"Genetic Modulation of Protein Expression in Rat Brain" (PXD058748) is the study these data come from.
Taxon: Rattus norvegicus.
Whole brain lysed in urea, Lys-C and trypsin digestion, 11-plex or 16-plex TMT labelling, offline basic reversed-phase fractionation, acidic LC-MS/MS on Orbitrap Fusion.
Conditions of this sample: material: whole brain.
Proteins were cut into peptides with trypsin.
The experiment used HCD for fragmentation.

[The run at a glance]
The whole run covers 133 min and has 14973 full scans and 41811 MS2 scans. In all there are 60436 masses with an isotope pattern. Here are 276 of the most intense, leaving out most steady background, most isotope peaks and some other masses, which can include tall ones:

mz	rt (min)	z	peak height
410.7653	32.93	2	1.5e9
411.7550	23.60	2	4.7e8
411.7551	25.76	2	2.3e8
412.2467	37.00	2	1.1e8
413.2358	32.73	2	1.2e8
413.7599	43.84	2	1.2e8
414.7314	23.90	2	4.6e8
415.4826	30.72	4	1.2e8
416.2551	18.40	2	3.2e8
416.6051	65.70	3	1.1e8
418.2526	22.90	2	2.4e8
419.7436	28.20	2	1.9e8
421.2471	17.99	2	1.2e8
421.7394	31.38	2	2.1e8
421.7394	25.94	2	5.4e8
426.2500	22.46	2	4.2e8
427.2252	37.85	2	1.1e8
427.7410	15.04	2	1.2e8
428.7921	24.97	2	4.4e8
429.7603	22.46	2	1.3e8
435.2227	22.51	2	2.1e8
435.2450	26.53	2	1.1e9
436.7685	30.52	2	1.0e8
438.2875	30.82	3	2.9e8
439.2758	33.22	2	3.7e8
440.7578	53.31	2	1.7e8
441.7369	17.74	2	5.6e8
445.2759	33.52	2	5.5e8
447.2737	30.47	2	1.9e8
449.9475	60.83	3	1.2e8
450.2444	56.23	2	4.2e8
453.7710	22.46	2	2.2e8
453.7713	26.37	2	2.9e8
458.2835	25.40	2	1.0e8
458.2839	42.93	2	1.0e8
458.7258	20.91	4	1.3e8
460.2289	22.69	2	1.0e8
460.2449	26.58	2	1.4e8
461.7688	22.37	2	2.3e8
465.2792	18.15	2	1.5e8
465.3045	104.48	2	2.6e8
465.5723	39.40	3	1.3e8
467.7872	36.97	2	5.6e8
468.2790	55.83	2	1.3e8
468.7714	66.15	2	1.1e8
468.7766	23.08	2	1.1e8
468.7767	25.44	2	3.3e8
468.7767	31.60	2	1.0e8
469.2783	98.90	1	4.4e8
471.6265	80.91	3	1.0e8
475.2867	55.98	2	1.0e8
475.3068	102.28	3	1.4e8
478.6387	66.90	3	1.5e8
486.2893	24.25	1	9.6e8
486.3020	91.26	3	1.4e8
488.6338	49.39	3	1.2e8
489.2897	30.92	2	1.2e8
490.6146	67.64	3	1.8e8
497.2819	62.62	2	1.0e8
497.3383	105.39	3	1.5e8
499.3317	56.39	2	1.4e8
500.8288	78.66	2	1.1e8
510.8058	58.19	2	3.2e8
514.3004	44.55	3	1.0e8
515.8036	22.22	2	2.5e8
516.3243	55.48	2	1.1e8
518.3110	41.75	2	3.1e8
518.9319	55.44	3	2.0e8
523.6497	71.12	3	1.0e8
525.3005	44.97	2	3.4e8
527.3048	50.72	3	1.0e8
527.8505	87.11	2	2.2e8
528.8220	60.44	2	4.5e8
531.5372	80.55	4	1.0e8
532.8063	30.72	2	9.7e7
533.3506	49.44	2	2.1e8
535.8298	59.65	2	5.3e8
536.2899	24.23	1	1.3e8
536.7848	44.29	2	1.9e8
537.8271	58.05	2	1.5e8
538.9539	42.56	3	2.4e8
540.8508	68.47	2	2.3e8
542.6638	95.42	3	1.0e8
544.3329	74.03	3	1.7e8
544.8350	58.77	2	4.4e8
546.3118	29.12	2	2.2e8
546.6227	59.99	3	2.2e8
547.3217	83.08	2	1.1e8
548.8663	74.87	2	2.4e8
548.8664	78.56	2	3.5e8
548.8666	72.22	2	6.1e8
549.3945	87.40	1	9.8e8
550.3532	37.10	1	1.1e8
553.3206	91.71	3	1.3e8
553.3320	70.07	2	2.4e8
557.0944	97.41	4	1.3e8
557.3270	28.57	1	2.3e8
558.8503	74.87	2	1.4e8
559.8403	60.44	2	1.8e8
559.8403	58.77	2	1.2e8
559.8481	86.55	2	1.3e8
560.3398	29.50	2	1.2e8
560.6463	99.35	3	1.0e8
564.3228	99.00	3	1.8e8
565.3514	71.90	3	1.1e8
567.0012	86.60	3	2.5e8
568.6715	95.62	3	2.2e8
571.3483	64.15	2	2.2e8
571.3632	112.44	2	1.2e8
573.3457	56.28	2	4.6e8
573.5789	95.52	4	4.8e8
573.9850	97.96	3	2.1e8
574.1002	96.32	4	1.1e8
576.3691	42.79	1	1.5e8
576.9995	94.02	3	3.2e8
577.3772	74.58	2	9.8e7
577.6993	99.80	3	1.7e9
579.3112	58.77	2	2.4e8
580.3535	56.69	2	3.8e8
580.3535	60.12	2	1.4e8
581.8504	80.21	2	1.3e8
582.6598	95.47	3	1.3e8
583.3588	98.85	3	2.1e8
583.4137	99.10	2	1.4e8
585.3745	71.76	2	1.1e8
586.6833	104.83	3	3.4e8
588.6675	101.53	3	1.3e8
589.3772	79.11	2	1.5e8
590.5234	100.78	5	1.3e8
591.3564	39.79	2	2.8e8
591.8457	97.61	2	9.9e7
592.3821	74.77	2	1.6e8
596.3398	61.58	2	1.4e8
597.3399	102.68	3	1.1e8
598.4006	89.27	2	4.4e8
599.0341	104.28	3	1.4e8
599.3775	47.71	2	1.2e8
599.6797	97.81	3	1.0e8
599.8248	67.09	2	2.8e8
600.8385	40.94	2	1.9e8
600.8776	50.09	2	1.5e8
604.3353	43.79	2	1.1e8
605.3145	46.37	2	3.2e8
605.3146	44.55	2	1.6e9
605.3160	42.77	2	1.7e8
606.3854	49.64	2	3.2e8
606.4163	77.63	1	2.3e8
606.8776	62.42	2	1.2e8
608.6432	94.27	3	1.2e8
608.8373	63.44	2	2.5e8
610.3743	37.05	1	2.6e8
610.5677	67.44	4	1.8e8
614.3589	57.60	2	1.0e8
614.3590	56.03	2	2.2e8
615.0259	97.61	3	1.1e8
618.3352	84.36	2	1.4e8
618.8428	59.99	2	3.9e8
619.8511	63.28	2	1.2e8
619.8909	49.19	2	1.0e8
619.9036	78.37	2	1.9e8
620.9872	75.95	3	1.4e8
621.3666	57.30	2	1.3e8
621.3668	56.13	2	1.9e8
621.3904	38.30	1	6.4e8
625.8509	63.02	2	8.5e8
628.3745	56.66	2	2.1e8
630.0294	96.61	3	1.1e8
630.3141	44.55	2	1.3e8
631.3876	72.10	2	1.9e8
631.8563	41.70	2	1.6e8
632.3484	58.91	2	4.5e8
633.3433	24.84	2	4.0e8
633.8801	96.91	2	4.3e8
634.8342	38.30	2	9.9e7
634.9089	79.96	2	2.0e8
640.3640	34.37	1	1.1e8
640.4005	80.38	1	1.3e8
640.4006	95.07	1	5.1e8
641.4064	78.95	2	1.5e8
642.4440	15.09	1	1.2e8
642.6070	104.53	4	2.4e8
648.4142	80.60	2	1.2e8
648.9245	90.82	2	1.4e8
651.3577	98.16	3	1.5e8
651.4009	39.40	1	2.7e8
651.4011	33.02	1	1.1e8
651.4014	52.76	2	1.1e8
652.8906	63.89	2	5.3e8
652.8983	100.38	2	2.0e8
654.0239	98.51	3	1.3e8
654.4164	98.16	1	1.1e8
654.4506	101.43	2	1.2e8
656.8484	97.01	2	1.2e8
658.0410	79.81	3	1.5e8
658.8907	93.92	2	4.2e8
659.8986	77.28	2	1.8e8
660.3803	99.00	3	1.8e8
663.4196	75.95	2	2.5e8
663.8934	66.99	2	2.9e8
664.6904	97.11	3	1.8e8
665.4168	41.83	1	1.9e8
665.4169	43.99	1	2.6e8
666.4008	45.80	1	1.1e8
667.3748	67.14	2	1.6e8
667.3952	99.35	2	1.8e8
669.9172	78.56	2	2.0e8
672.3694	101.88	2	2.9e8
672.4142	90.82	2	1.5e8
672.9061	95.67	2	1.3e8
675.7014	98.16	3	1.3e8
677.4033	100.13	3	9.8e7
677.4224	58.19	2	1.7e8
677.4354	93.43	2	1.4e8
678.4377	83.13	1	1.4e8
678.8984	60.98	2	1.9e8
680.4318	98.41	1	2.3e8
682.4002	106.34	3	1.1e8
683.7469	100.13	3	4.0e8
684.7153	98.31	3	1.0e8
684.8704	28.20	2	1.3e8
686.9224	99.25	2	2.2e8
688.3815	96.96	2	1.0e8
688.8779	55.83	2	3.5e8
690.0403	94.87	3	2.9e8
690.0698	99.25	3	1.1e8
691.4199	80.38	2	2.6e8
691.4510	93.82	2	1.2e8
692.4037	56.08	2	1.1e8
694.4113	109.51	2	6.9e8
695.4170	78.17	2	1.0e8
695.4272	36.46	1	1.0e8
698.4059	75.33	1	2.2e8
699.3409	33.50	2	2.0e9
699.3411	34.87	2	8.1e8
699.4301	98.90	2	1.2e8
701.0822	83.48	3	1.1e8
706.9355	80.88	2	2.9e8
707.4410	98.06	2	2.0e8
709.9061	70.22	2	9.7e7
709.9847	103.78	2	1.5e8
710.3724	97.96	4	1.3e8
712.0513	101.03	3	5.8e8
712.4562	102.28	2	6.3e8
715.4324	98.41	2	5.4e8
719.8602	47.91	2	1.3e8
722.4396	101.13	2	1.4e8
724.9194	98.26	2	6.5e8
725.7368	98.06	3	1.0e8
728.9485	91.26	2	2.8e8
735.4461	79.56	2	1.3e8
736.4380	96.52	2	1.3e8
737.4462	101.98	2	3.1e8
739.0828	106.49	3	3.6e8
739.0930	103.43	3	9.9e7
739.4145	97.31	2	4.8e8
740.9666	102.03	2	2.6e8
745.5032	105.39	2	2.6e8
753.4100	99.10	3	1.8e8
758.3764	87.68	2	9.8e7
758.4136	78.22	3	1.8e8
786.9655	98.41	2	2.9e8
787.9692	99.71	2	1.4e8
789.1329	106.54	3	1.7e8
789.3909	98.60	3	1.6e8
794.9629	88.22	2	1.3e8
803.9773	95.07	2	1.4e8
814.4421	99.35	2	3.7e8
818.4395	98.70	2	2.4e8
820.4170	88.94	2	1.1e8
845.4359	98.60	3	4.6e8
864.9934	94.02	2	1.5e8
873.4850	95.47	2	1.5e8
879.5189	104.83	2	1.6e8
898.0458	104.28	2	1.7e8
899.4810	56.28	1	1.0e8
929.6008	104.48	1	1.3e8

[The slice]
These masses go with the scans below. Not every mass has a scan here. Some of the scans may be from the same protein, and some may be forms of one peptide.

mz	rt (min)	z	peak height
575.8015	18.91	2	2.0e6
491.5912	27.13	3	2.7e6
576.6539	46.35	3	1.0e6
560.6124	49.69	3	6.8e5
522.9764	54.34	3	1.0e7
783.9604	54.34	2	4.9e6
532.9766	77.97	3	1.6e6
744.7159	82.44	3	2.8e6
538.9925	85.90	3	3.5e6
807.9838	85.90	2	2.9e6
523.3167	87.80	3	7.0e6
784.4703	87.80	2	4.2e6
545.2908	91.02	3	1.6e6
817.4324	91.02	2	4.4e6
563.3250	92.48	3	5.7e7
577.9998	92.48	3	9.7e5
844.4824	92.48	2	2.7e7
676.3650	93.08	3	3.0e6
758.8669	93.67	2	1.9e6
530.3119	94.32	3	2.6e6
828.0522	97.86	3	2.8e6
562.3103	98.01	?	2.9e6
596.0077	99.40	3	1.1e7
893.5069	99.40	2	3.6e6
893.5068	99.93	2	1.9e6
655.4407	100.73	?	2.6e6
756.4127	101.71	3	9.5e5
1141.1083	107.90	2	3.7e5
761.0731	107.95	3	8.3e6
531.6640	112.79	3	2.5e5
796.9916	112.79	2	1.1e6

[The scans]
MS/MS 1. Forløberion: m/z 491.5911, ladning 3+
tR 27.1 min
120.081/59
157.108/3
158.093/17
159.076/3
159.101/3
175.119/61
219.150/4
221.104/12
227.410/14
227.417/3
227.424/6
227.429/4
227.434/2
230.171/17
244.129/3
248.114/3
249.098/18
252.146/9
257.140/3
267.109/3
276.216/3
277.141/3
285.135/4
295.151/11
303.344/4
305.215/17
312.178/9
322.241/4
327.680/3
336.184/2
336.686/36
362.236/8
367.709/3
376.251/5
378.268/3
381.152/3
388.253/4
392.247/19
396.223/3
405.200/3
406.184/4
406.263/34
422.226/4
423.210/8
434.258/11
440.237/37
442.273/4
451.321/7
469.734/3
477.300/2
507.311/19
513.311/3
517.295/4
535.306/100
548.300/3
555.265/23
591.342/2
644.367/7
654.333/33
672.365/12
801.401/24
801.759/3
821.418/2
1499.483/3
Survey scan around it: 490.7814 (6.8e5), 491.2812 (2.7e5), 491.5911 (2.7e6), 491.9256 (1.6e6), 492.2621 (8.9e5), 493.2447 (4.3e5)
Assigned peaks:
175.119  y1
312.178  y2
440.237  y3
555.265  y4
654.333  y5
801.401  y6
469.734  y7 2+
406.263  b1
535.306  b2
672.365  b3
336.686  b3 2+
157.108  y1-H2O
158.093  y1-NH3
295.151  y2-NH3
422.226  y3-H2O
423.210  y3-NH3
517.295  b2-H2O
327.680  b3-H2O 2+
378.268  a1
507.311  a2
644.367  a3
249.098  int EH-H2O
257.140  int HF-CO
267.109  int EH
285.135  int HF
381.152  int DQH
120.081  immonium F
305.215  cleaved tag
Candidates: {"[+304.2071]-TEHFVDQHR": 0.99}
Source protein: Apoptosis-associated speck-like protein containing a CARD (Pycard, Q8CHK8)

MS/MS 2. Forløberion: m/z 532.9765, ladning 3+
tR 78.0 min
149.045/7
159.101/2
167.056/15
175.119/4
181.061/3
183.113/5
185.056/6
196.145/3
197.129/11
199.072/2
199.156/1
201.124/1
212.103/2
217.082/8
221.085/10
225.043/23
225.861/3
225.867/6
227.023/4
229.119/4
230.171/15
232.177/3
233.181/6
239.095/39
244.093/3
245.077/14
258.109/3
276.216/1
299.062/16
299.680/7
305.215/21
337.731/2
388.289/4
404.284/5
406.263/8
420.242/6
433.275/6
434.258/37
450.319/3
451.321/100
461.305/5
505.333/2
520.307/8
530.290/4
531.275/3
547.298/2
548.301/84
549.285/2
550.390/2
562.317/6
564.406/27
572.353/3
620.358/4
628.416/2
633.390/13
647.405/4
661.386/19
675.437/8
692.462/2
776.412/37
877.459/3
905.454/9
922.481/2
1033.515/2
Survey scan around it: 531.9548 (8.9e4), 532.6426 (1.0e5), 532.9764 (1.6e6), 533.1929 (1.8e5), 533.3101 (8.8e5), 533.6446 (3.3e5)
Assigned peaks:
451.321  y1
564.406  y2
692.462  y3
420.242  b1
548.301  b2
661.386  b3
776.412  b4
905.454  b5
1033.515  b6
675.437  y3-NH3
530.290  b2-H2O
531.275  b2-NH3
520.307  a2
633.390  a3
877.459  a5
201.124  int LD-CO
217.082  int DE-CO
229.119  int LD
245.077  int DE
258.109  int EQ
305.215  cleaved tag
Candidates: {"[+304.2071]-DQLDEQLK[+304.2071]": 0.99}
Source protein: Cilia- and flagella-associated protein 157 (Cfap157, Q4V7B0)

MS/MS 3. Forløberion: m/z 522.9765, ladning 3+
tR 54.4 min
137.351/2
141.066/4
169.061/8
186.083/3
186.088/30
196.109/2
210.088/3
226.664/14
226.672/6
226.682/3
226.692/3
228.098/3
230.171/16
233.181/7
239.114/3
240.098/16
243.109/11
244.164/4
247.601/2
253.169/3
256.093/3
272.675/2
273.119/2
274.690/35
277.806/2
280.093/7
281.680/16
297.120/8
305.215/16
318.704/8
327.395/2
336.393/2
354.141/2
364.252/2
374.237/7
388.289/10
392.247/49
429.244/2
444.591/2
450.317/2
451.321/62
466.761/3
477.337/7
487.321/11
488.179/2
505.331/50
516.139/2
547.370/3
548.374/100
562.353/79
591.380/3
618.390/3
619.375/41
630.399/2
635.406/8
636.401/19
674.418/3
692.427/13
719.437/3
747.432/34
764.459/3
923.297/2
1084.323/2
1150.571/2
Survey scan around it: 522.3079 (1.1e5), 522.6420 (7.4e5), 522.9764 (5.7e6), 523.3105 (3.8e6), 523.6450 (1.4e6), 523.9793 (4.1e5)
Assigned peaks:
451.321  y1
548.374  y2
274.690  y2 2+
635.406  y3
692.427  y4
392.247  b1
505.331  b2
562.353  b3
619.375  b4
747.432  b5
674.418  y4-H2O
487.321  b2-H2O
364.252  a1
477.337  a2
591.380  a4
719.437  a5
186.088  int GQ
243.109  int GGQ
273.119  int QGS
305.215  cleaved tag
Candidates: {"[+304.2071]-SLGGQQGSPK[+304.2071]": 0.99}
Source protein: IQ motif and Sec7 domain ArfGEF 1 (Iqsec1, A0ABK0M7V6)

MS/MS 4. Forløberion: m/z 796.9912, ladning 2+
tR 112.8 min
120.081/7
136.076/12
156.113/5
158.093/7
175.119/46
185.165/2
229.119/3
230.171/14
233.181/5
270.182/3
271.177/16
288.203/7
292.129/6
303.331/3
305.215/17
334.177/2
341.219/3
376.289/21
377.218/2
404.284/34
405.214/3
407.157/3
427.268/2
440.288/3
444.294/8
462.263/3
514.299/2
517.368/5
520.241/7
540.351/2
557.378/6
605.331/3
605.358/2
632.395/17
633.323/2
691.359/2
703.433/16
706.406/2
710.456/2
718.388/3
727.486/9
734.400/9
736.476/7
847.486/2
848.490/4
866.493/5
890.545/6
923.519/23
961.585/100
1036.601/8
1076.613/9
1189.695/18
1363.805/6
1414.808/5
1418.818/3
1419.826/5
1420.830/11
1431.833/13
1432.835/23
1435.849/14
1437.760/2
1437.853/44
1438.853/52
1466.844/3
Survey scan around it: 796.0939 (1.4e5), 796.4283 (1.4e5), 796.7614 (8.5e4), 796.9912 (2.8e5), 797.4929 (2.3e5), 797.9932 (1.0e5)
Assigned peaks:
175.119  y1
288.203  y2
444.294  y4
557.378  y5
727.486  y7
890.545  y8
961.585  y9
1076.613  y10
1189.695  y11
404.284  b1
517.368  b2
632.395  b3
703.433  b4
866.493  b5
923.519  b6
1036.601  b7
158.093  y1-NH3
271.177  y2-NH3
427.268  y4-NH3
540.351  y5-NH3
710.456  y7-NH3
848.490  b5-H2O
376.289  a1
229.119  int LD
270.182  int LGV
292.129  int AYG
334.177  int YGL
341.219  int GLLG
405.214  int AYGL
407.157  int DAYG
136.076  immonium Y
305.215  cleaved tag
Candidates: {"[+304.2071]-VLDAYGLLGVLR": 0.99}
Source protein: Synaptojanin-1 (Synj1, Q62910)

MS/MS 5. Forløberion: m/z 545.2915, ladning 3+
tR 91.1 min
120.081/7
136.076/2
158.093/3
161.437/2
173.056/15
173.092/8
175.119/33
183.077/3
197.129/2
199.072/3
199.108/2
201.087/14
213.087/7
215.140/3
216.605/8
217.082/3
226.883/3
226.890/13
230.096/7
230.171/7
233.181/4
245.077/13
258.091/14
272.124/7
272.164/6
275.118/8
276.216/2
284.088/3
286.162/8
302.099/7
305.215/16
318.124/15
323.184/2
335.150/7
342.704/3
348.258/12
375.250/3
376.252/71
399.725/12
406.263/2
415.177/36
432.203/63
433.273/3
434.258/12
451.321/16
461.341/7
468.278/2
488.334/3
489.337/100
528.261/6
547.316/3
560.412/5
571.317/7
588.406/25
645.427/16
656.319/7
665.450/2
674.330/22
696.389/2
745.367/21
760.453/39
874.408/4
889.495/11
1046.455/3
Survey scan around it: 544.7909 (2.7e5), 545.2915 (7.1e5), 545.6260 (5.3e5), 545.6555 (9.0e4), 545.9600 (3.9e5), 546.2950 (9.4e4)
Assigned peaks:
175.119  y1
335.150  y2
432.203  y3
216.605  y3 2+
674.330  y5
745.367  y6
874.408  y7
1046.455  y9
376.252  b1
489.337  b2
588.406  b3
645.427  b4
760.453  b5
889.495  b6
158.093  y1-NH3
318.124  y2-NH3
415.177  y3-NH3
528.261  y4-NH3
656.319  y5-H2O
348.258  a1
461.341  a2
560.412  a3
173.056  int GD
173.092  int EA-CO
183.077  int EA-H2O
201.087  int EA
217.082  int DE-CO
230.096  int PC[+57.0215]-CO
245.077  int DE
258.091  int PC[+57.0215]
272.124  int VGD
284.088  int GDE-H2O
302.099  int GDE
305.215  cleaved tag
Candidates: {"[+304.2071]-ALVGDEAELPC[+57.0215]R": 0.99}
Source protein: Myelin-oligodendrocyte glycoprotein (Mog, Q63345)

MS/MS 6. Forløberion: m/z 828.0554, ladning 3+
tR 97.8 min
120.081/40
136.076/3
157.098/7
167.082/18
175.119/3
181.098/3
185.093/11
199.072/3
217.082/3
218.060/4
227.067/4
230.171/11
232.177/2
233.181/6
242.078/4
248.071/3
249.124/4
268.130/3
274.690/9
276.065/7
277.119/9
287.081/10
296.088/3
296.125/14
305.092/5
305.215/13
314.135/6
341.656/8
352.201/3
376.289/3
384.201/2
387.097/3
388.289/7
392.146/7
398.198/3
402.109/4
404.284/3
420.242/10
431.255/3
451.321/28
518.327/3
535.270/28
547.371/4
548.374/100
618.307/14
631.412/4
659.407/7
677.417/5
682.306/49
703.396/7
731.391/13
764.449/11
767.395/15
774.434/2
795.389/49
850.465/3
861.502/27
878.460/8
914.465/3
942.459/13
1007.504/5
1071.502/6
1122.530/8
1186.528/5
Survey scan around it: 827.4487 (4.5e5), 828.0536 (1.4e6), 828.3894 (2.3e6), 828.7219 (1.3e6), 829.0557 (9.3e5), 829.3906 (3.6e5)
Assigned peaks:
451.321  y1
548.374  y2
274.690  y2 2+
677.417  y3
764.449  y4
861.502  y5
431.255  y5 2+
420.242  b1
535.270  b2
682.306  b3
795.389  b4
942.459  b5
1071.502  b6
1186.528  b7
659.407  y3-H2O
618.307  b3-CH4SO
731.391  b4-CH4SO
878.460  b5-CH4SO
1007.504  b6-CH4SO
1122.530  b7-CH4SO
767.395  a4
914.465  a5
157.098  int PS-CO
167.082  int PS-H2O
185.093  int PS
199.072  int SE-H2O
217.082  int SE
218.060  int C[+57.0215]G
248.071  int DC[+57.0215]-CO
249.124  int FE-CO
276.065  int DC[+57.0215]
277.119  int FE
287.081  int C[+57.0215]GS-H2O
296.125  int PSE-H2O
305.092  int C[+57.0215]GS
314.135  int PSE
392.146  int FED
120.081  immonium F
305.215  cleaved tag
Candidates: {"[+304.2071]-DDM[+15.9949]IFEDC[+57.0215]GSMPSEPK[+304.2071]": 0.99}
Source protein: Sodium/potassium-transporting ATPase subunit beta-1 (Atp1b1, P07340)

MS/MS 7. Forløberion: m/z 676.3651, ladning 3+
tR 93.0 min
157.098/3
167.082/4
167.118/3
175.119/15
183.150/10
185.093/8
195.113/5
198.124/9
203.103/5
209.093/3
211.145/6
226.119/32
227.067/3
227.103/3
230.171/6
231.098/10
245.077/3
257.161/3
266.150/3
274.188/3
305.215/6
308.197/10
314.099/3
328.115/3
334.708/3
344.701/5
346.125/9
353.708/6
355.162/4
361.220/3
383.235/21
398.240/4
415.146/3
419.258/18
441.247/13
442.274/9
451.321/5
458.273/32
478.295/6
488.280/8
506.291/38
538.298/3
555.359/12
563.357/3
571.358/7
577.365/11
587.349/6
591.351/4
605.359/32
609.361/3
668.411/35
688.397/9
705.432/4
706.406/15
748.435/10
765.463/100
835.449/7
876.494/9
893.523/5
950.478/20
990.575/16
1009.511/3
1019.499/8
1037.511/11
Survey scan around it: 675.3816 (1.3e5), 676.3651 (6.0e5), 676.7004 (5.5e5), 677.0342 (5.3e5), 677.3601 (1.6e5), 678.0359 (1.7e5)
Assigned peaks:
175.119  y1
274.188  y2
361.220  y3
458.273  y4
571.358  y5
668.411  y6
334.708  y6 2+
765.463  y7
383.235  y7 2+
893.523  y8
990.575  y9
419.258  b1
506.291  b2
605.359  b3
706.406  b4
835.449  b5
950.478  b6
1037.511  b7
257.161  y2-NH3
441.247  y4-NH3
748.435  y7-NH3
876.494  y8-NH3
488.280  b2-H2O
587.349  b3-H2O
688.397  b4-H2O
1019.499  b7-H2O
478.295  a2
577.365  a3
1009.511  a7
157.098  int SP-CO
167.082  int SP-H2O
167.118  int PP-CO
183.150  int PL-CO
185.093  int SP
195.113  int PP
198.124  int PQ-CO
203.103  int TE-CO
211.145  int PL
226.119  int PQ
227.067  int ED-H2O
231.098  int TE
245.077  int ED
308.197  int PPL
328.115  int TED-H2O
346.125  int TED
591.351  int PPLPSV
305.215  cleaved tag
Candidates: {"[+304.2071]-NSVTEDSPQPPLPSVR": 0.99}
Source protein: TP53-binding protein 1 (Tp53bp1, F1M842)

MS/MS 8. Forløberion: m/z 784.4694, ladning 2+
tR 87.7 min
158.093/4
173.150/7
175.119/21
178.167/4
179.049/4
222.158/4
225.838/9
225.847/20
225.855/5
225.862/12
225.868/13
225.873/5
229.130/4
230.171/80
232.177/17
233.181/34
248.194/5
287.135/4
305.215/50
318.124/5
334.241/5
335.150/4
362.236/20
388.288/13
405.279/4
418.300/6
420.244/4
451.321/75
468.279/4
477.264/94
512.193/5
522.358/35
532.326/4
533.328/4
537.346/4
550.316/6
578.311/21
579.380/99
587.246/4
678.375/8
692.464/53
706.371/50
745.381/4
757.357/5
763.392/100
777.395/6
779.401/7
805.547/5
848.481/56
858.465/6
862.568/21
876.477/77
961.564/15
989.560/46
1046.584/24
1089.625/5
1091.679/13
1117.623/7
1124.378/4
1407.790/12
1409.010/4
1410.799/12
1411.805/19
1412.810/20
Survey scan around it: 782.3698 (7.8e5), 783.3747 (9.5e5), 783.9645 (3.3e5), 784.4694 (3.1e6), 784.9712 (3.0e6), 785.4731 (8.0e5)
Assigned peaks:
451.321  y1
522.358  y2
579.380  y3
692.464  y4
805.547  y5
862.568  y6
1091.679  y8
362.236  b1
477.264  b2
578.311  b3
706.371  b4
763.392  b5
876.477  b6
989.560  b7
1046.584  b8
1117.623  b9
745.381  b5-H2O
858.465  b6-H2O
334.241  a1
550.316  a3
678.375  a4
848.481  a6
961.564  a7
1089.625  a9
287.135  int TQG
305.215  cleaved tag
Candidates: {"[+304.2071]-GDTQGLLGAK[+304.2071]": 0.99}
Source protein: Splicing factor, arginine/serine-rich 14 (Predicted) (Sugp2, A6KA71)

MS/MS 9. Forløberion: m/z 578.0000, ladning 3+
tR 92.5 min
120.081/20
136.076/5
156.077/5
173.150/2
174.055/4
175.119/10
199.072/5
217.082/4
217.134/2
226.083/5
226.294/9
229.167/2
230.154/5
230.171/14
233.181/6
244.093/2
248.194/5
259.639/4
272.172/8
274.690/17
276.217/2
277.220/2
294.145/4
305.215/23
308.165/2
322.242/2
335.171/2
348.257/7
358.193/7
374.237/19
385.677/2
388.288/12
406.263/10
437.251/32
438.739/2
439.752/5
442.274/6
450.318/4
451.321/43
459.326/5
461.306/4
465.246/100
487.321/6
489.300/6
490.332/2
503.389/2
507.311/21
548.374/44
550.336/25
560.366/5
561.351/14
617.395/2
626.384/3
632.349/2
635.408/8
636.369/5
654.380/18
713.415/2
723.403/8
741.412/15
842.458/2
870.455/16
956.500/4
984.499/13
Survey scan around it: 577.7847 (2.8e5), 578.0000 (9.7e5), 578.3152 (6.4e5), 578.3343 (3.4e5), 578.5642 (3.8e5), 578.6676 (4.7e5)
Assigned peaks:
451.321  y1
548.374  y2
274.690  y2 2+
635.408  y3
406.263  b1
507.311  b2
654.380  b3
741.412  b4
870.455  b5
984.499  b6
617.395  y3-H2O
489.300  b2-H2O
636.369  b3-H2O
723.403  b4-H2O
626.384  a3
713.415  a4
842.458  a5
956.500  a6
120.081  immonium F
305.215  cleaved tag
Candidates: {"[+304.2071]-TTFSENLSPK[+304.2071]": 0.99}
Source protein: Bridge-like lipid transfer protein family member 1 (Bltp1, F1LVK0)

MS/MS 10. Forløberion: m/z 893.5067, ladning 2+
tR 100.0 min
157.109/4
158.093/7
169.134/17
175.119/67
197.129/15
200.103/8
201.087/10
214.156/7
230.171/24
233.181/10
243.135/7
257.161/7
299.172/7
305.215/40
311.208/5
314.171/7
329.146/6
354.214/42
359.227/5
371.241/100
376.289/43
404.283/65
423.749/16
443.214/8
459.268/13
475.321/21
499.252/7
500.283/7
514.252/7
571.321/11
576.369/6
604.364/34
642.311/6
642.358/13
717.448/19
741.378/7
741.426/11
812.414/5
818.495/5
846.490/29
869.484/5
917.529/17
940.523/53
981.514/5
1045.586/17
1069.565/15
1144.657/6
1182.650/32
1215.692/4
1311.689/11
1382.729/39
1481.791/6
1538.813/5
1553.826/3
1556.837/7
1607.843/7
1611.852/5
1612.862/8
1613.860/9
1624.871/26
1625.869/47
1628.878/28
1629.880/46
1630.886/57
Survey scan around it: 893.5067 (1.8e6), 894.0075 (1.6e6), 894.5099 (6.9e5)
Assigned peaks:
175.119  y1
371.241  y3
500.283  y4
571.321  y5
642.358  y6
741.426  y7
869.484  y8
940.523  y9
1069.565  y10
1182.650  y11
1311.689  y12
1382.729  y13
404.283  b1
475.321  b2
604.364  b3
717.448  b4
846.490  b5
917.529  b6
1045.586  b7
1144.657  b8
1215.692  b9
157.109  y1-H2O
158.093  y1-NH3
257.161  y2-NH3
354.214  y3-NH3
376.289  a1
576.369  a3
818.495  a5
169.134  int PV-CO
197.129  int PV
200.103  int AQ
201.087  int AE
243.135  int EL
299.172  int AQV
314.171  int AEL
329.146  int EAQ
443.214  int AELE
305.215  cleaved tag
Candidates: {"[+304.2071]-VAELEAQVAAEPVR": 0.99}
Source protein: Homer protein homolog 3 (Homer3, Q9Z2X5)

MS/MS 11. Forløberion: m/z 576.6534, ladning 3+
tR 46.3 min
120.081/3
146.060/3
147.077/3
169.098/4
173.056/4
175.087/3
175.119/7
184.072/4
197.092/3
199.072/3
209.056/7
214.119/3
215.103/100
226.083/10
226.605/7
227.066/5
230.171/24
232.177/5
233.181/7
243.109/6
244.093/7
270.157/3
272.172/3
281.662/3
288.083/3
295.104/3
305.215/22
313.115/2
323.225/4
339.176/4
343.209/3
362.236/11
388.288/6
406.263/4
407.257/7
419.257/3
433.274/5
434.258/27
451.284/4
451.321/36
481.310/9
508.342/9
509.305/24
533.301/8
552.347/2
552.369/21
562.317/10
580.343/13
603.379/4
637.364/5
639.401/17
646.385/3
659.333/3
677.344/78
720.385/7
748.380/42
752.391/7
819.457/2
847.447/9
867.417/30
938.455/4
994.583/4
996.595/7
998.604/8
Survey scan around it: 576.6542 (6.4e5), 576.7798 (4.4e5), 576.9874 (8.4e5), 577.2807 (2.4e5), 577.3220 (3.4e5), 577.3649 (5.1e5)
Assigned peaks:
451.321  y1
552.369  y2
639.401  y3
434.258  b1
562.317  b2
677.344  b3
748.380  b4
847.447  b5
659.333  b3-H2O
406.263  a1
720.385  a4
819.457  a5
305.215  cleaved tag
Candidates: {"[+304.2071]-EQDAVNQSTK[+304.2071]": 0.99}
Source protein: Eukaryotic elongation factor 2 kinase (Eef2k, P70531)

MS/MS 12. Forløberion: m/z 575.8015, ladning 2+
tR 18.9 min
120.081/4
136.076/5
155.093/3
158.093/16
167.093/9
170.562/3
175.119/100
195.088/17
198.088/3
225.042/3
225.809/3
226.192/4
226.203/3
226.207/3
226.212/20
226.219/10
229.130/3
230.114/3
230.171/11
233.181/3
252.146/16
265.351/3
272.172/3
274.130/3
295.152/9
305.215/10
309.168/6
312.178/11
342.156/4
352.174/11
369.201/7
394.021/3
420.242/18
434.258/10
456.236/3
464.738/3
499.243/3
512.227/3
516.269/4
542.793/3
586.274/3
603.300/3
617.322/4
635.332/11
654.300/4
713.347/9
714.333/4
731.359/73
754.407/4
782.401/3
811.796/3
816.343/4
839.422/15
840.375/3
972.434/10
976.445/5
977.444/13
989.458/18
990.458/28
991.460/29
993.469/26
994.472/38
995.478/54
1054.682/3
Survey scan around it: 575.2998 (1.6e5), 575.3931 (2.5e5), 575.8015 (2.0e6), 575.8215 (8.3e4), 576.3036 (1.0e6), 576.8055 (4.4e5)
Assigned peaks:
175.119  y1
312.178  y2
369.201  y3
516.269  y4
603.300  y5
731.359  y6
420.242  b1
635.332  b3
782.401  b4
839.422  b5
158.093  y1-NH3
295.152  y2-NH3
352.174  y3-NH3
499.243  y4-NH3
586.274  y5-NH3
713.347  y6-H2O
714.333  y6-NH3
617.322  b3-H2O
754.407  a4
167.093  int GH-CO
195.088  int GH
342.156  int FGH
120.081  immonium F
305.215  cleaved tag
Candidates: {"[+304.2071]-DQSFGHR": 0.99}
Source protein: Splicing factor, arginine/serine-rich 14 (Predicted) (Sugp2, A6KA71)

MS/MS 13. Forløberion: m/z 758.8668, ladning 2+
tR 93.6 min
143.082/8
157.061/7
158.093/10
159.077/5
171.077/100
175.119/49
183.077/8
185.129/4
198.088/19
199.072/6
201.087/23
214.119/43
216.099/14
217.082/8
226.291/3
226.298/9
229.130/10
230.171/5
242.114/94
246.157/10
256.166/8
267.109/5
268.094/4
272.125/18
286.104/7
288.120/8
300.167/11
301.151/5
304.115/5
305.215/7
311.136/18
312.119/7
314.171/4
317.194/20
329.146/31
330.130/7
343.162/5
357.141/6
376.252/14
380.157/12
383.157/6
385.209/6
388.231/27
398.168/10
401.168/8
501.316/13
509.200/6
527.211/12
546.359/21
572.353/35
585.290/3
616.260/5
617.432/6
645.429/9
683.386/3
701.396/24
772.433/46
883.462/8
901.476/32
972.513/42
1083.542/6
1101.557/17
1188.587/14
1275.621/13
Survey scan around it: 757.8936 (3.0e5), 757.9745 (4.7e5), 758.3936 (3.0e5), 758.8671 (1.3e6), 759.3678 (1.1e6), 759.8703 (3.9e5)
Assigned peaks:
175.119  y1
246.157  y2
317.194  y3
388.231  y4
501.316  y5
572.353  y6
701.396  y7
772.433  y8
901.476  y9
972.513  y10
1101.557  y11
1188.587  y12
1275.621  y13
171.077  b2
242.114  b3
329.146  b4
616.260  b7
158.093  y1-NH3
229.130  y2-NH3
300.167  y3-NH3
683.386  y7-H2O
883.462  y9-H2O
1083.542  y11-H2O
311.136  b4-H2O
398.168  b5-H2O
527.211  b6-H2O
143.082  a2
214.119  a3
301.151  a4
159.077  int AS
183.077  int EA-H2O
185.129  int AL
198.088  int GAS-H2O
199.072  int SE-H2O
201.087  int EA
216.099  int GAS
217.082  int SE
256.166  int ALA
272.125  int AEA
286.104  int SSE-H2O
288.120  int SEA
304.115  int SSE
312.119  int EAE-H2O
314.171  int EAL
330.130  int EAE
385.209  int AEAL
401.168  int EAEA
Candidates: {"[+42.0106]-AGASSEAEAEALAAAR": 0.99}
Source protein: non-specific serine/threonine protein kinase (Tp53rkb, D3ZCD7)

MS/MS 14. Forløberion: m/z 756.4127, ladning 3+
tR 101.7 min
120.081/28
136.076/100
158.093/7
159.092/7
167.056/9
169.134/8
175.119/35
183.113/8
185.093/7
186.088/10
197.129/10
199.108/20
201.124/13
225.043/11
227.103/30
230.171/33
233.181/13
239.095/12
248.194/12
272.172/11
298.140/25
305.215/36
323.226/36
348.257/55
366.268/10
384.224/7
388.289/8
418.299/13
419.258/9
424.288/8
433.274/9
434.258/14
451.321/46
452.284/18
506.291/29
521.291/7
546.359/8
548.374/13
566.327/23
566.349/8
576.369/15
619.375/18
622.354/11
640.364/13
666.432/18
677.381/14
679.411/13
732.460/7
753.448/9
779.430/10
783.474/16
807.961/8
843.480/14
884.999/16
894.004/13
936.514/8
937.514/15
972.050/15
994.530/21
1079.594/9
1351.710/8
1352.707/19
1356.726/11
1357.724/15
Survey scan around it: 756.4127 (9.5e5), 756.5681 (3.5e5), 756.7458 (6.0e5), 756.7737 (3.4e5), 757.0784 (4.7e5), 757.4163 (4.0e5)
Assigned peaks:
175.119  y1
272.172  y2
666.432  y6
452.284  b1
640.364  b3
753.448  b4
158.093  y1-NH3
622.354  b3-H2O
424.288  a1
120.081  immonium F
305.215  cleaved tag
Candidates: {"[+304.2071]-FTSLSTDASTNTAPVVVPR": 0.80, "anything else": 0.20}
Source protein: La ribonucleoprotein 4B (Larp4b, A0A8I6A8U8), if the peptide is right

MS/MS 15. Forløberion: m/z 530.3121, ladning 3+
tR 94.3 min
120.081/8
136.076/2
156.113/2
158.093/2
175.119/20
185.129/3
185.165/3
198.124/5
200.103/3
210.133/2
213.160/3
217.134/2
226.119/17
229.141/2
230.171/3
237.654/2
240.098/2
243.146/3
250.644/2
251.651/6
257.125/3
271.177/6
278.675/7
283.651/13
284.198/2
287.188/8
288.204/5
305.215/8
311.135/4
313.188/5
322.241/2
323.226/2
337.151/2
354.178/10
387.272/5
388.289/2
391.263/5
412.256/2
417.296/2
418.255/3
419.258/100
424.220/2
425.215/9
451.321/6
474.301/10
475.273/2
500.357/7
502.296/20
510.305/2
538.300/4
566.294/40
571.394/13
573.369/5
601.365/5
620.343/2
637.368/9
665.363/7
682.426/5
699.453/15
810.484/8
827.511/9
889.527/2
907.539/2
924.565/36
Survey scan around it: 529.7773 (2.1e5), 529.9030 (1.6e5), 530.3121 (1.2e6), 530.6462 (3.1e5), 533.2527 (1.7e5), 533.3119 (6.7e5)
Assigned peaks:
175.119  y1
288.204  y2
387.272  y3
500.357  y4
571.394  y5
699.453  y6
827.511  y7
924.565  y8
419.258  b1
566.294  b2
665.363  b3
158.093  y1-NH3
271.177  y2-NH3
682.426  y6-NH3
810.484  y7-NH3
907.539  y8-NH3
502.296  b2-CH4SO
601.365  b3-CH4SO
391.263  a1
538.300  a2
637.368  a3
185.129  int AL
185.165  int LV-CO
198.124  int PQ-CO
200.103  int QA
213.160  int LV
226.119  int PQ
257.125  int QQ
284.198  int ALV
313.188  int QAL
354.178  int PQQ
412.256  int QALV
425.215  int PQQA
305.215  cleaved tag
Candidates: {"[+304.2071]-NM[+15.9949]VPQQALVIR": 0.99}
Source protein: Sodium/potassium-transporting ATPase subunit alpha-3 (Atp1a3, P06687) (or a close relative)

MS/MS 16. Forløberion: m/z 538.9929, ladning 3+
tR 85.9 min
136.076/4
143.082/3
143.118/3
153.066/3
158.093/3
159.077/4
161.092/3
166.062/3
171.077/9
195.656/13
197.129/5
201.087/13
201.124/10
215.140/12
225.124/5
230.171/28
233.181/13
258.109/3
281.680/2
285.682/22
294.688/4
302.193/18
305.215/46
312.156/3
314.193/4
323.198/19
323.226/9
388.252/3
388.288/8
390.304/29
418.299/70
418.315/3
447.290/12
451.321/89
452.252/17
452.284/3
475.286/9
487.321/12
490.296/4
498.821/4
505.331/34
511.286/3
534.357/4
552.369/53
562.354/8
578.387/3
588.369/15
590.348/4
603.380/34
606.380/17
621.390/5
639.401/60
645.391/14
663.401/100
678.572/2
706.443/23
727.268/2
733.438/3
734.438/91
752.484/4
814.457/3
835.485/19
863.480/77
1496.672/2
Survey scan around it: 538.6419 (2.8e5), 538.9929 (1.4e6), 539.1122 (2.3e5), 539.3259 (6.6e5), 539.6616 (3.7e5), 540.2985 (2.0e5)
Assigned peaks:
451.321  y1
552.369  y2
639.401  y3
752.484  y4
418.299  b1
505.331  b2
606.380  b3
663.401  b4
734.438  b5
863.480  b6
534.357  y2-H2O
621.390  y3-H2O
487.321  b2-H2O
588.369  b3-H2O
645.391  b4-H2O
390.304  a1
578.387  a3
706.443  a5
835.485  a6
159.077  int TG
201.087  int AE
201.124  int LS
258.109  int GAE
305.215  cleaved tag
Candidates: {"[+304.2071]-ISTGAELSTK[+304.2071]": 0.99}
Source protein: MAP7 domain-containing protein 1 (Map7d1, A0A8I5ZM56)

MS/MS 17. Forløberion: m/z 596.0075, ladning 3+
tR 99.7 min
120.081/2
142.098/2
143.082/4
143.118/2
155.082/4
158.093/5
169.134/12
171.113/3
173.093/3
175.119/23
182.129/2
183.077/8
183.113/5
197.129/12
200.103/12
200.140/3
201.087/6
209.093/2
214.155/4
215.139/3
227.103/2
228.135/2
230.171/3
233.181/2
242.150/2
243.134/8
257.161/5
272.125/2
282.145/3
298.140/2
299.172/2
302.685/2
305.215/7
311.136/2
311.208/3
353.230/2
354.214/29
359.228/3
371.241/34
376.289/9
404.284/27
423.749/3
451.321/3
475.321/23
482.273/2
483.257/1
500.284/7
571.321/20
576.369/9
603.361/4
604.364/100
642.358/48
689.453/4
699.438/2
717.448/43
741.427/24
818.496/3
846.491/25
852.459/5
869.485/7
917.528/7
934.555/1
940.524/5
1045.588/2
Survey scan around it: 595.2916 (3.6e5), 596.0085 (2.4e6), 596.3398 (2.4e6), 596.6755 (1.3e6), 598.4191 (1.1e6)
The same neutral mass as scan 10, at another charge and at about the same time. Shared peaks include that scan's y1, y3, y4, y5, y6, y7, y8 and y9.
Assigned peaks:
175.119  y1
371.241  y3
500.284  y4
571.321  y5
642.358  y6
741.427  y7
869.485  y8
940.524  y9
404.284  b1
475.321  b2
604.364  b3
717.448  b4
846.491  b5
917.528  b6
1045.588  b7
158.093  y1-NH3
257.161  y2-NH3
353.230  y3-H2O
354.214  y3-NH3
482.273  y4-H2O
483.257  y4-NH3
852.459  y8-NH3
699.438  b4-H2O
376.289  a1
576.369  a3
689.453  a4
818.496  a5
143.082  int AA
143.118  int VA-CO
169.134  int PV-CO
171.113  int VA
173.093  int AE-CO
183.077  int AE-H2O
197.129  int PV
200.103  int AQ
200.140  int QV-CO
201.087  int AE
209.093  int EP-H2O
215.139  int EL-CO
227.103  int EP
228.135  int QV
242.150  int VAA
243.134  int EL
272.125  int AAE
298.140  int AEP
299.172  int AQV
305.215  cleaved tag
Candidates: {"[+304.2071]-VAELEAQVAAEPVR": 0.99}
Source protein: Homer protein homolog 3 (Homer3, Q9Z2X5)

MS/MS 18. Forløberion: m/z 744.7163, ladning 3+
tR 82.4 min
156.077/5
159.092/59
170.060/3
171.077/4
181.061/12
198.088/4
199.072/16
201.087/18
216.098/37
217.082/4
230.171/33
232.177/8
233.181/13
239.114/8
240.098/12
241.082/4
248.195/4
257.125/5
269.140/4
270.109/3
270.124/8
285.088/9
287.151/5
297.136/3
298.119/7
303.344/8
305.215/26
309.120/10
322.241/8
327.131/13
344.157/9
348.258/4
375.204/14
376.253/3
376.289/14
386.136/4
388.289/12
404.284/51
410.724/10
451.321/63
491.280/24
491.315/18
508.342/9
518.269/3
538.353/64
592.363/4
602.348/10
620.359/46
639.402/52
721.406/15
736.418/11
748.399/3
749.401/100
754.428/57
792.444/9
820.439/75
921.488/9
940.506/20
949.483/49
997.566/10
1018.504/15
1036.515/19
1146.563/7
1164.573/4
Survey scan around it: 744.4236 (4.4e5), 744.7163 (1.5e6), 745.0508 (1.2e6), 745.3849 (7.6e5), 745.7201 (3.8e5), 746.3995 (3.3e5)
Assigned peaks:
451.321  y1
538.353  y2
639.402  y3
754.428  y4
940.506  y5
404.284  b1
491.315  b2
620.359  b3
749.401  b4
820.439  b5
949.483  b6
1036.515  b7
1164.573  b8
736.418  y4-H2O
602.348  b3-H2O
1018.504  b7-H2O
1146.563  b8-H2O
376.289  a1
592.363  a3
721.406  a4
792.444  a5
921.488  a6
198.088  int SQ-H2O
199.072  int SE-H2O
201.087  int EA
216.098  int SQ
217.082  int SE
257.125  int QQ
344.157  int SQQ
159.092  immonium W
305.215  cleaved tag
Candidates: {"[+304.2071]-VSEEAESQQWDTSK[+304.2071]": 0.99}
Source protein: Spectrin beta chain (Sptbn1, A6JQC5)

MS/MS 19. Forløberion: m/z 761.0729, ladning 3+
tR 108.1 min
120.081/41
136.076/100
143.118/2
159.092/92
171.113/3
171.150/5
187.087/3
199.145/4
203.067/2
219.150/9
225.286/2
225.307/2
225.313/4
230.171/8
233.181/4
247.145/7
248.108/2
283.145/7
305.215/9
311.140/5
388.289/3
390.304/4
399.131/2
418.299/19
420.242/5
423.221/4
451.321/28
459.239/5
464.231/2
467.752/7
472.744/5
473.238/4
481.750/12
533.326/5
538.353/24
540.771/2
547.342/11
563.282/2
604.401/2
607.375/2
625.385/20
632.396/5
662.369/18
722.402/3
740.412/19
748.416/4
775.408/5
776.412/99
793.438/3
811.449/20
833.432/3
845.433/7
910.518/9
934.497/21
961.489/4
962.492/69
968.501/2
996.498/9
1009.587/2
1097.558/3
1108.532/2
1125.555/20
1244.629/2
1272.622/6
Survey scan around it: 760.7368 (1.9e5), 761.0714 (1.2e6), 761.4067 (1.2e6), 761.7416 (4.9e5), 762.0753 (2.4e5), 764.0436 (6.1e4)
Assigned peaks:
451.321  y1
538.353  y2
625.385  y3
740.412  y4
811.449  y5
910.518  y6
1009.587  y7
418.299  b1
547.342  b2
662.369  b3
776.412  b4
962.492  b5
1125.555  b6
1272.622  b7
607.375  y3-H2O
722.402  y4-H2O
793.438  y5-H2O
1108.532  b6-NH3
390.304  a1
748.416  a4
934.497  a5
1097.558  a6
1244.629  a7
143.118  int VA-CO
171.113  int VA
171.150  int VV-CO
199.145  int VV
203.067  int DS
219.150  int FV-CO
247.145  int FV
283.145  int YF-CO
311.140  int YF
120.081  immonium F
136.076  immonium Y
159.092  immonium W
305.215  cleaved tag
Candidates: {"[+304.2071]-IEDNWYFVVADSSK[+304.2071]": 0.99}
Source protein: Leucine-rich glioma-inactivated protein 1 (Lgi1, Q8K4Y5)

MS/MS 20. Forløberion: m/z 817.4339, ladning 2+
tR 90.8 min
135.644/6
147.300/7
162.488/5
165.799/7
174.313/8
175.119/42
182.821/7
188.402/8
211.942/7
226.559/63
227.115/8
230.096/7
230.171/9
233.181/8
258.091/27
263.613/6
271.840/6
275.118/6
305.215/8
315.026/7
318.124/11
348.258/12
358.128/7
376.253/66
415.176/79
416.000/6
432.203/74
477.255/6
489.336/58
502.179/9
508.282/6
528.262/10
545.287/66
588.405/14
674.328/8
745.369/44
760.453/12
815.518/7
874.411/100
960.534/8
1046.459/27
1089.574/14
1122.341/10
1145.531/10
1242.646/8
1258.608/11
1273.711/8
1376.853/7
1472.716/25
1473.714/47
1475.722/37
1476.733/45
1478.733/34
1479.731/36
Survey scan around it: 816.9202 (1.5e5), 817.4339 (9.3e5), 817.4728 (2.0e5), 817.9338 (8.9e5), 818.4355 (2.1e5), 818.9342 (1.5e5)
Same neutral mass as scan 5, in a different charge state and at about the same time. Shared peaks include scan 5's b3, b5, y1, y3, y5, y6, y7 and y9.
Assigned peaks:
175.119  y1
432.203  y3
545.287  y4
674.328  y5
745.369  y6
874.411  y7
1046.459  y9
1145.531  y10
1258.608  y11
376.253  b1
489.336  b2
588.405  b3
760.453  b5
960.534  b7
1089.574  b8
318.124  y2-NH3
415.176  y3-NH3
528.262  y4-NH3
348.258  a1
230.096  int PC[+57.0215]-CO
258.091  int PC[+57.0215]
305.215  cleaved tag
Candidates: {"[+304.2071]-ALVGDEAELPC[+57.0215]R": 0.99}
Source protein: Myelin-oligodendrocyte glycoprotein (Mog, Q63345)

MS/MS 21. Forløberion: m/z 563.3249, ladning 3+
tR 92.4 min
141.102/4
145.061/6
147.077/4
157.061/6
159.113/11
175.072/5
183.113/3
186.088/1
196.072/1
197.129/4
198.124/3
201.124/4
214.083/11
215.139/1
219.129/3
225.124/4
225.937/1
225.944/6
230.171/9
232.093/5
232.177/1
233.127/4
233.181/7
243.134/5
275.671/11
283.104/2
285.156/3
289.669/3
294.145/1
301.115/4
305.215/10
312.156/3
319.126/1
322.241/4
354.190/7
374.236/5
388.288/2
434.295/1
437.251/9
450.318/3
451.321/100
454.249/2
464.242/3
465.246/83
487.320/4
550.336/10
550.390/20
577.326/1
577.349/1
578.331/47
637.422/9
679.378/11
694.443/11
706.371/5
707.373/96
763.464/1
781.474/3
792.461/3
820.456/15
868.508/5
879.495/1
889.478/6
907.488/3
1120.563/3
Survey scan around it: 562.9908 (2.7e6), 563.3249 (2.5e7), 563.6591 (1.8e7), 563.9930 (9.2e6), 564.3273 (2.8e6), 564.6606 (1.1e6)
Assigned peaks:
451.321  y1
550.390  y2
637.422  y3
694.443  y4
781.474  y5
868.508  y6
465.246  b1
578.331  b2
707.373  b3
820.456  b4
907.488  b5
434.295  y1-NH3
763.464  y5-H2O
889.478  b5-H2O
1120.563  b8-H2O
437.251  a1
550.336  a2
679.378  a3
792.461  a4
879.495  a5
145.061  int SG
147.077  int SS-CO
157.061  int SS-H2O
175.072  int SS
183.113  int LS-H2O
201.124  int LS
214.083  int SSG-H2O
215.139  int IE-CO
225.124  int IE-H2O
232.093  int SSG
243.134  int IE
319.126  int SSGS
305.215  cleaved tag
Candidates: {"[+304.2071]-C[+57.0215]IELSSGSVK[+304.2071]": 0.99}
Source protein: Sodium/potassium-transporting ATPase subunit alpha-3 (Atp1a3, P06687)

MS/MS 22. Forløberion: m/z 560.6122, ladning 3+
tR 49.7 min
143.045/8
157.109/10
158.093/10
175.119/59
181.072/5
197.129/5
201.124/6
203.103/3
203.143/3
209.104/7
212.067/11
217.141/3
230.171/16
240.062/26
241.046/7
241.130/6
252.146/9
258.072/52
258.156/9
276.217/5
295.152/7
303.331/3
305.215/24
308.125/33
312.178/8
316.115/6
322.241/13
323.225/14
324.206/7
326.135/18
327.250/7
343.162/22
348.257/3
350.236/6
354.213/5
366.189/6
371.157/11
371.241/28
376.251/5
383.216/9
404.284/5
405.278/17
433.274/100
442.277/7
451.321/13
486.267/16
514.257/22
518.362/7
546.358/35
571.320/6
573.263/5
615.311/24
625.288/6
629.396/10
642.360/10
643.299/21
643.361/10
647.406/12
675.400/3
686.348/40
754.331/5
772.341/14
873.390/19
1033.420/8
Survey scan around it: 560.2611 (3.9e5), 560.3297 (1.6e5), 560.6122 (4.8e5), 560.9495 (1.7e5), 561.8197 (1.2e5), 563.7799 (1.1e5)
Assigned peaks:
175.119  y1
312.178  y2
383.216  y3
514.257  y4
643.299  y5
772.341  y6
873.390  y7
1033.420  y8
433.274  b1
546.358  b2
647.406  b3
157.109  y1-H2O
158.093  y1-NH3
295.152  y2-NH3
366.189  y3-NH3
625.288  y5-H2O
754.331  y6-H2O
629.396  b3-H2O
405.278  a1
518.362  a2
209.104  int AH
305.215  cleaved tag
Candidates: {"[+304.2071]-QLTC[+57.0215]TEEMAHR": 0.99}
Source protein: Na(+)/H(+) exchange regulatory cofactor NHE-RF2 (Nherf2, Q920G2)

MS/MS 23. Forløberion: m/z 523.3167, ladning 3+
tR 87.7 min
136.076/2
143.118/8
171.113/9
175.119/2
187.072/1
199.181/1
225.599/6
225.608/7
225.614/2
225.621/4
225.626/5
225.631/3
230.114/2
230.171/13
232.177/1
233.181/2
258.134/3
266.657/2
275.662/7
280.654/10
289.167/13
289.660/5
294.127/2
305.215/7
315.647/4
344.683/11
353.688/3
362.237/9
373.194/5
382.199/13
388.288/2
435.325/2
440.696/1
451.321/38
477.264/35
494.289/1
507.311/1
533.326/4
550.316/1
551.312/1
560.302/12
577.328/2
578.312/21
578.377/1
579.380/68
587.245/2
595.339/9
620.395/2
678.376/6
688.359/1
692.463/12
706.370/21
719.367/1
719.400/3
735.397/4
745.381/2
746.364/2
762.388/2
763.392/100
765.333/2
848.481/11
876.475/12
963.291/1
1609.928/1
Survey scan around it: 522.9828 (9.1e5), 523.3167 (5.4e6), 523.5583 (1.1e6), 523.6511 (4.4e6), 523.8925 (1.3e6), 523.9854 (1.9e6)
The same neutral mass as scan 8, in a different charge state and at about the same time. Recurring here: scan 8's b2, b3, b4, b5, b6, y1, y3 and y4.
Assigned peaks:
451.321  y1
579.380  y3
692.463  y4
362.237  b1
477.264  b2
578.312  b3
706.370  b4
763.392  b5
876.475  b6
595.339  y9-NH3 2+
560.302  b3-H2O
688.359  b4-H2O
745.381  b5-H2O
746.364  b5-NH3
550.316  a3
678.376  a4
735.397  a5
848.481  a6
143.118  int GL-CO
171.113  int GL
230.114  int TQ
305.215  cleaved tag
Candidates: {"[+304.2071]-GDTQGLLGAK[+304.2071]": 0.99}
Source protein: Splicing factor, arginine/serine-rich 14 (Predicted) (Sugp2, A6KA71)

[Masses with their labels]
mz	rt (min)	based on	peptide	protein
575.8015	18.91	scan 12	[+304.2071]-DQSFGHR	Sugp2
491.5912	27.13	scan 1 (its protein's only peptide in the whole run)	[+304.2071]-TEHFVDQHR	Pycard (rests on one peptide)
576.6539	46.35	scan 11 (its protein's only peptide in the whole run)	[+304.2071]-EQDAVNQSTK[+304.2071]	Eef2k (rests on one peptide)
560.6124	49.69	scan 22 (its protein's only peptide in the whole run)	[+304.2071]-QLTC[+57.0215]TEEMAHR	Nherf2 (rests on one peptide)
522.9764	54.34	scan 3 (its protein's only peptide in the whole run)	[+304.2071]-SLGGQQGSPK[+304.2071]	Iqsec1 (rests on one peptide)
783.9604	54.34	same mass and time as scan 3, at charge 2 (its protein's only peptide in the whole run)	[+304.2071]-SLGGQQGSPK[+304.2071]	Iqsec1 (rests on one peptide)
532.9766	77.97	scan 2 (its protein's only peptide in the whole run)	[+304.2071]-DQLDEQLK[+304.2071]	Cfap157 (rests on one peptide)
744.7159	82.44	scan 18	[+304.2071]-VSEEAESQQWDTSK[+304.2071]	Sptbn1
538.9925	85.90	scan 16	[+304.2071]-ISTGAELSTK[+304.2071]	Map7d1
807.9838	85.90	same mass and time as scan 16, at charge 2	[+304.2071]-ISTGAELSTK[+304.2071]	Map7d1
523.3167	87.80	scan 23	[+304.2071]-GDTQGLLGAK[+304.2071]	Sugp2
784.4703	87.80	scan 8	[+304.2071]-GDTQGLLGAK[+304.2071]	Sugp2
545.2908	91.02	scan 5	[+304.2071]-ALVGDEAELPC[+57.0215]R	Mog
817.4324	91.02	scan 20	[+304.2071]-ALVGDEAELPC[+57.0215]R	Mog
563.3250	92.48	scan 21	[+304.2071]-C[+57.0215]IELSSGSVK[+304.2071]	Atp1a3
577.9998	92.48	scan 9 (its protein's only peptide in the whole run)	[+304.2071]-TTFSENLSPK[+304.2071]	Bltp1 (rests on one peptide)
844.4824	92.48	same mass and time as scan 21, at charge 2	[+304.2071]-C[+57.0215]IELSSGSVK[+304.2071]	Atp1a3
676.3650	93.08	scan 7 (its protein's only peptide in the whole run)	[+304.2071]-NSVTEDSPQPPLPSVR	Tp53bp1 (rests on one peptide)
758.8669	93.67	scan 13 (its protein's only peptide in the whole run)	[+42.0106]-AGASSEAEAEALAAAR	Tp53rkb (rests on one peptide)
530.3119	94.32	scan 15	[+304.2071]-NM[+15.9949]VPQQALVIR	Atp1a3 (or a close relative)
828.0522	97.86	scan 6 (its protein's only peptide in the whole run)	[+304.2071]-DDM[+15.9949]IFEDC[+57.0215]GSMPSEPK[+304.2071]	Atp1b1 (rests on one peptide)
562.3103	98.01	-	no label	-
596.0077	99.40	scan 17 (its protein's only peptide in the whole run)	[+304.2071]-VAELEAQVAAEPVR	Homer3 (rests on one peptide)
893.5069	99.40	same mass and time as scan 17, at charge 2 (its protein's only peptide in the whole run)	[+304.2071]-VAELEAQVAAEPVR	Homer3 (rests on one peptide)
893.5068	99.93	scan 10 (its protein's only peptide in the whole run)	[+304.2071]-VAELEAQVAAEPVR	Homer3 (rests on one peptide)
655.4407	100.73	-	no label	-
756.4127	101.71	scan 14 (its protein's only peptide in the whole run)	[+304.2071]-FTSLSTDASTNTAPVVVPR (uncertain)	Larp4b, if the peptide is right (rests on one peptide)
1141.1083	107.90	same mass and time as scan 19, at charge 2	[+304.2071]-IEDNWYFVVADSSK[+304.2071]	Lgi1
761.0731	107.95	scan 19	[+304.2071]-IEDNWYFVVADSSK[+304.2071]	Lgi1
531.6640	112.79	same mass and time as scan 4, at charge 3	[+304.2071]-VLDAYGLLGVLR	Synj1
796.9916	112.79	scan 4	[+304.2071]-VLDAYGLLGVLR	Synj1

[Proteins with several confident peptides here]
- Scans 8, 12 and 23: 2 peptides of Splicing factor, arginine/serine-rich 14 (Predicted) (Sugp2, A6KA71). These scans cover residues 117-123 and 220-229 of its 1068 residues.
- Scans 15 and 21: 2 peptides of Sodium/potassium-transporting ATPase subunit alpha-3 (Atp1a3, P06687). These scans cover residues 153-163 and 449-458 of its 1013 residues. 1 of the peptides could also come from a close relative.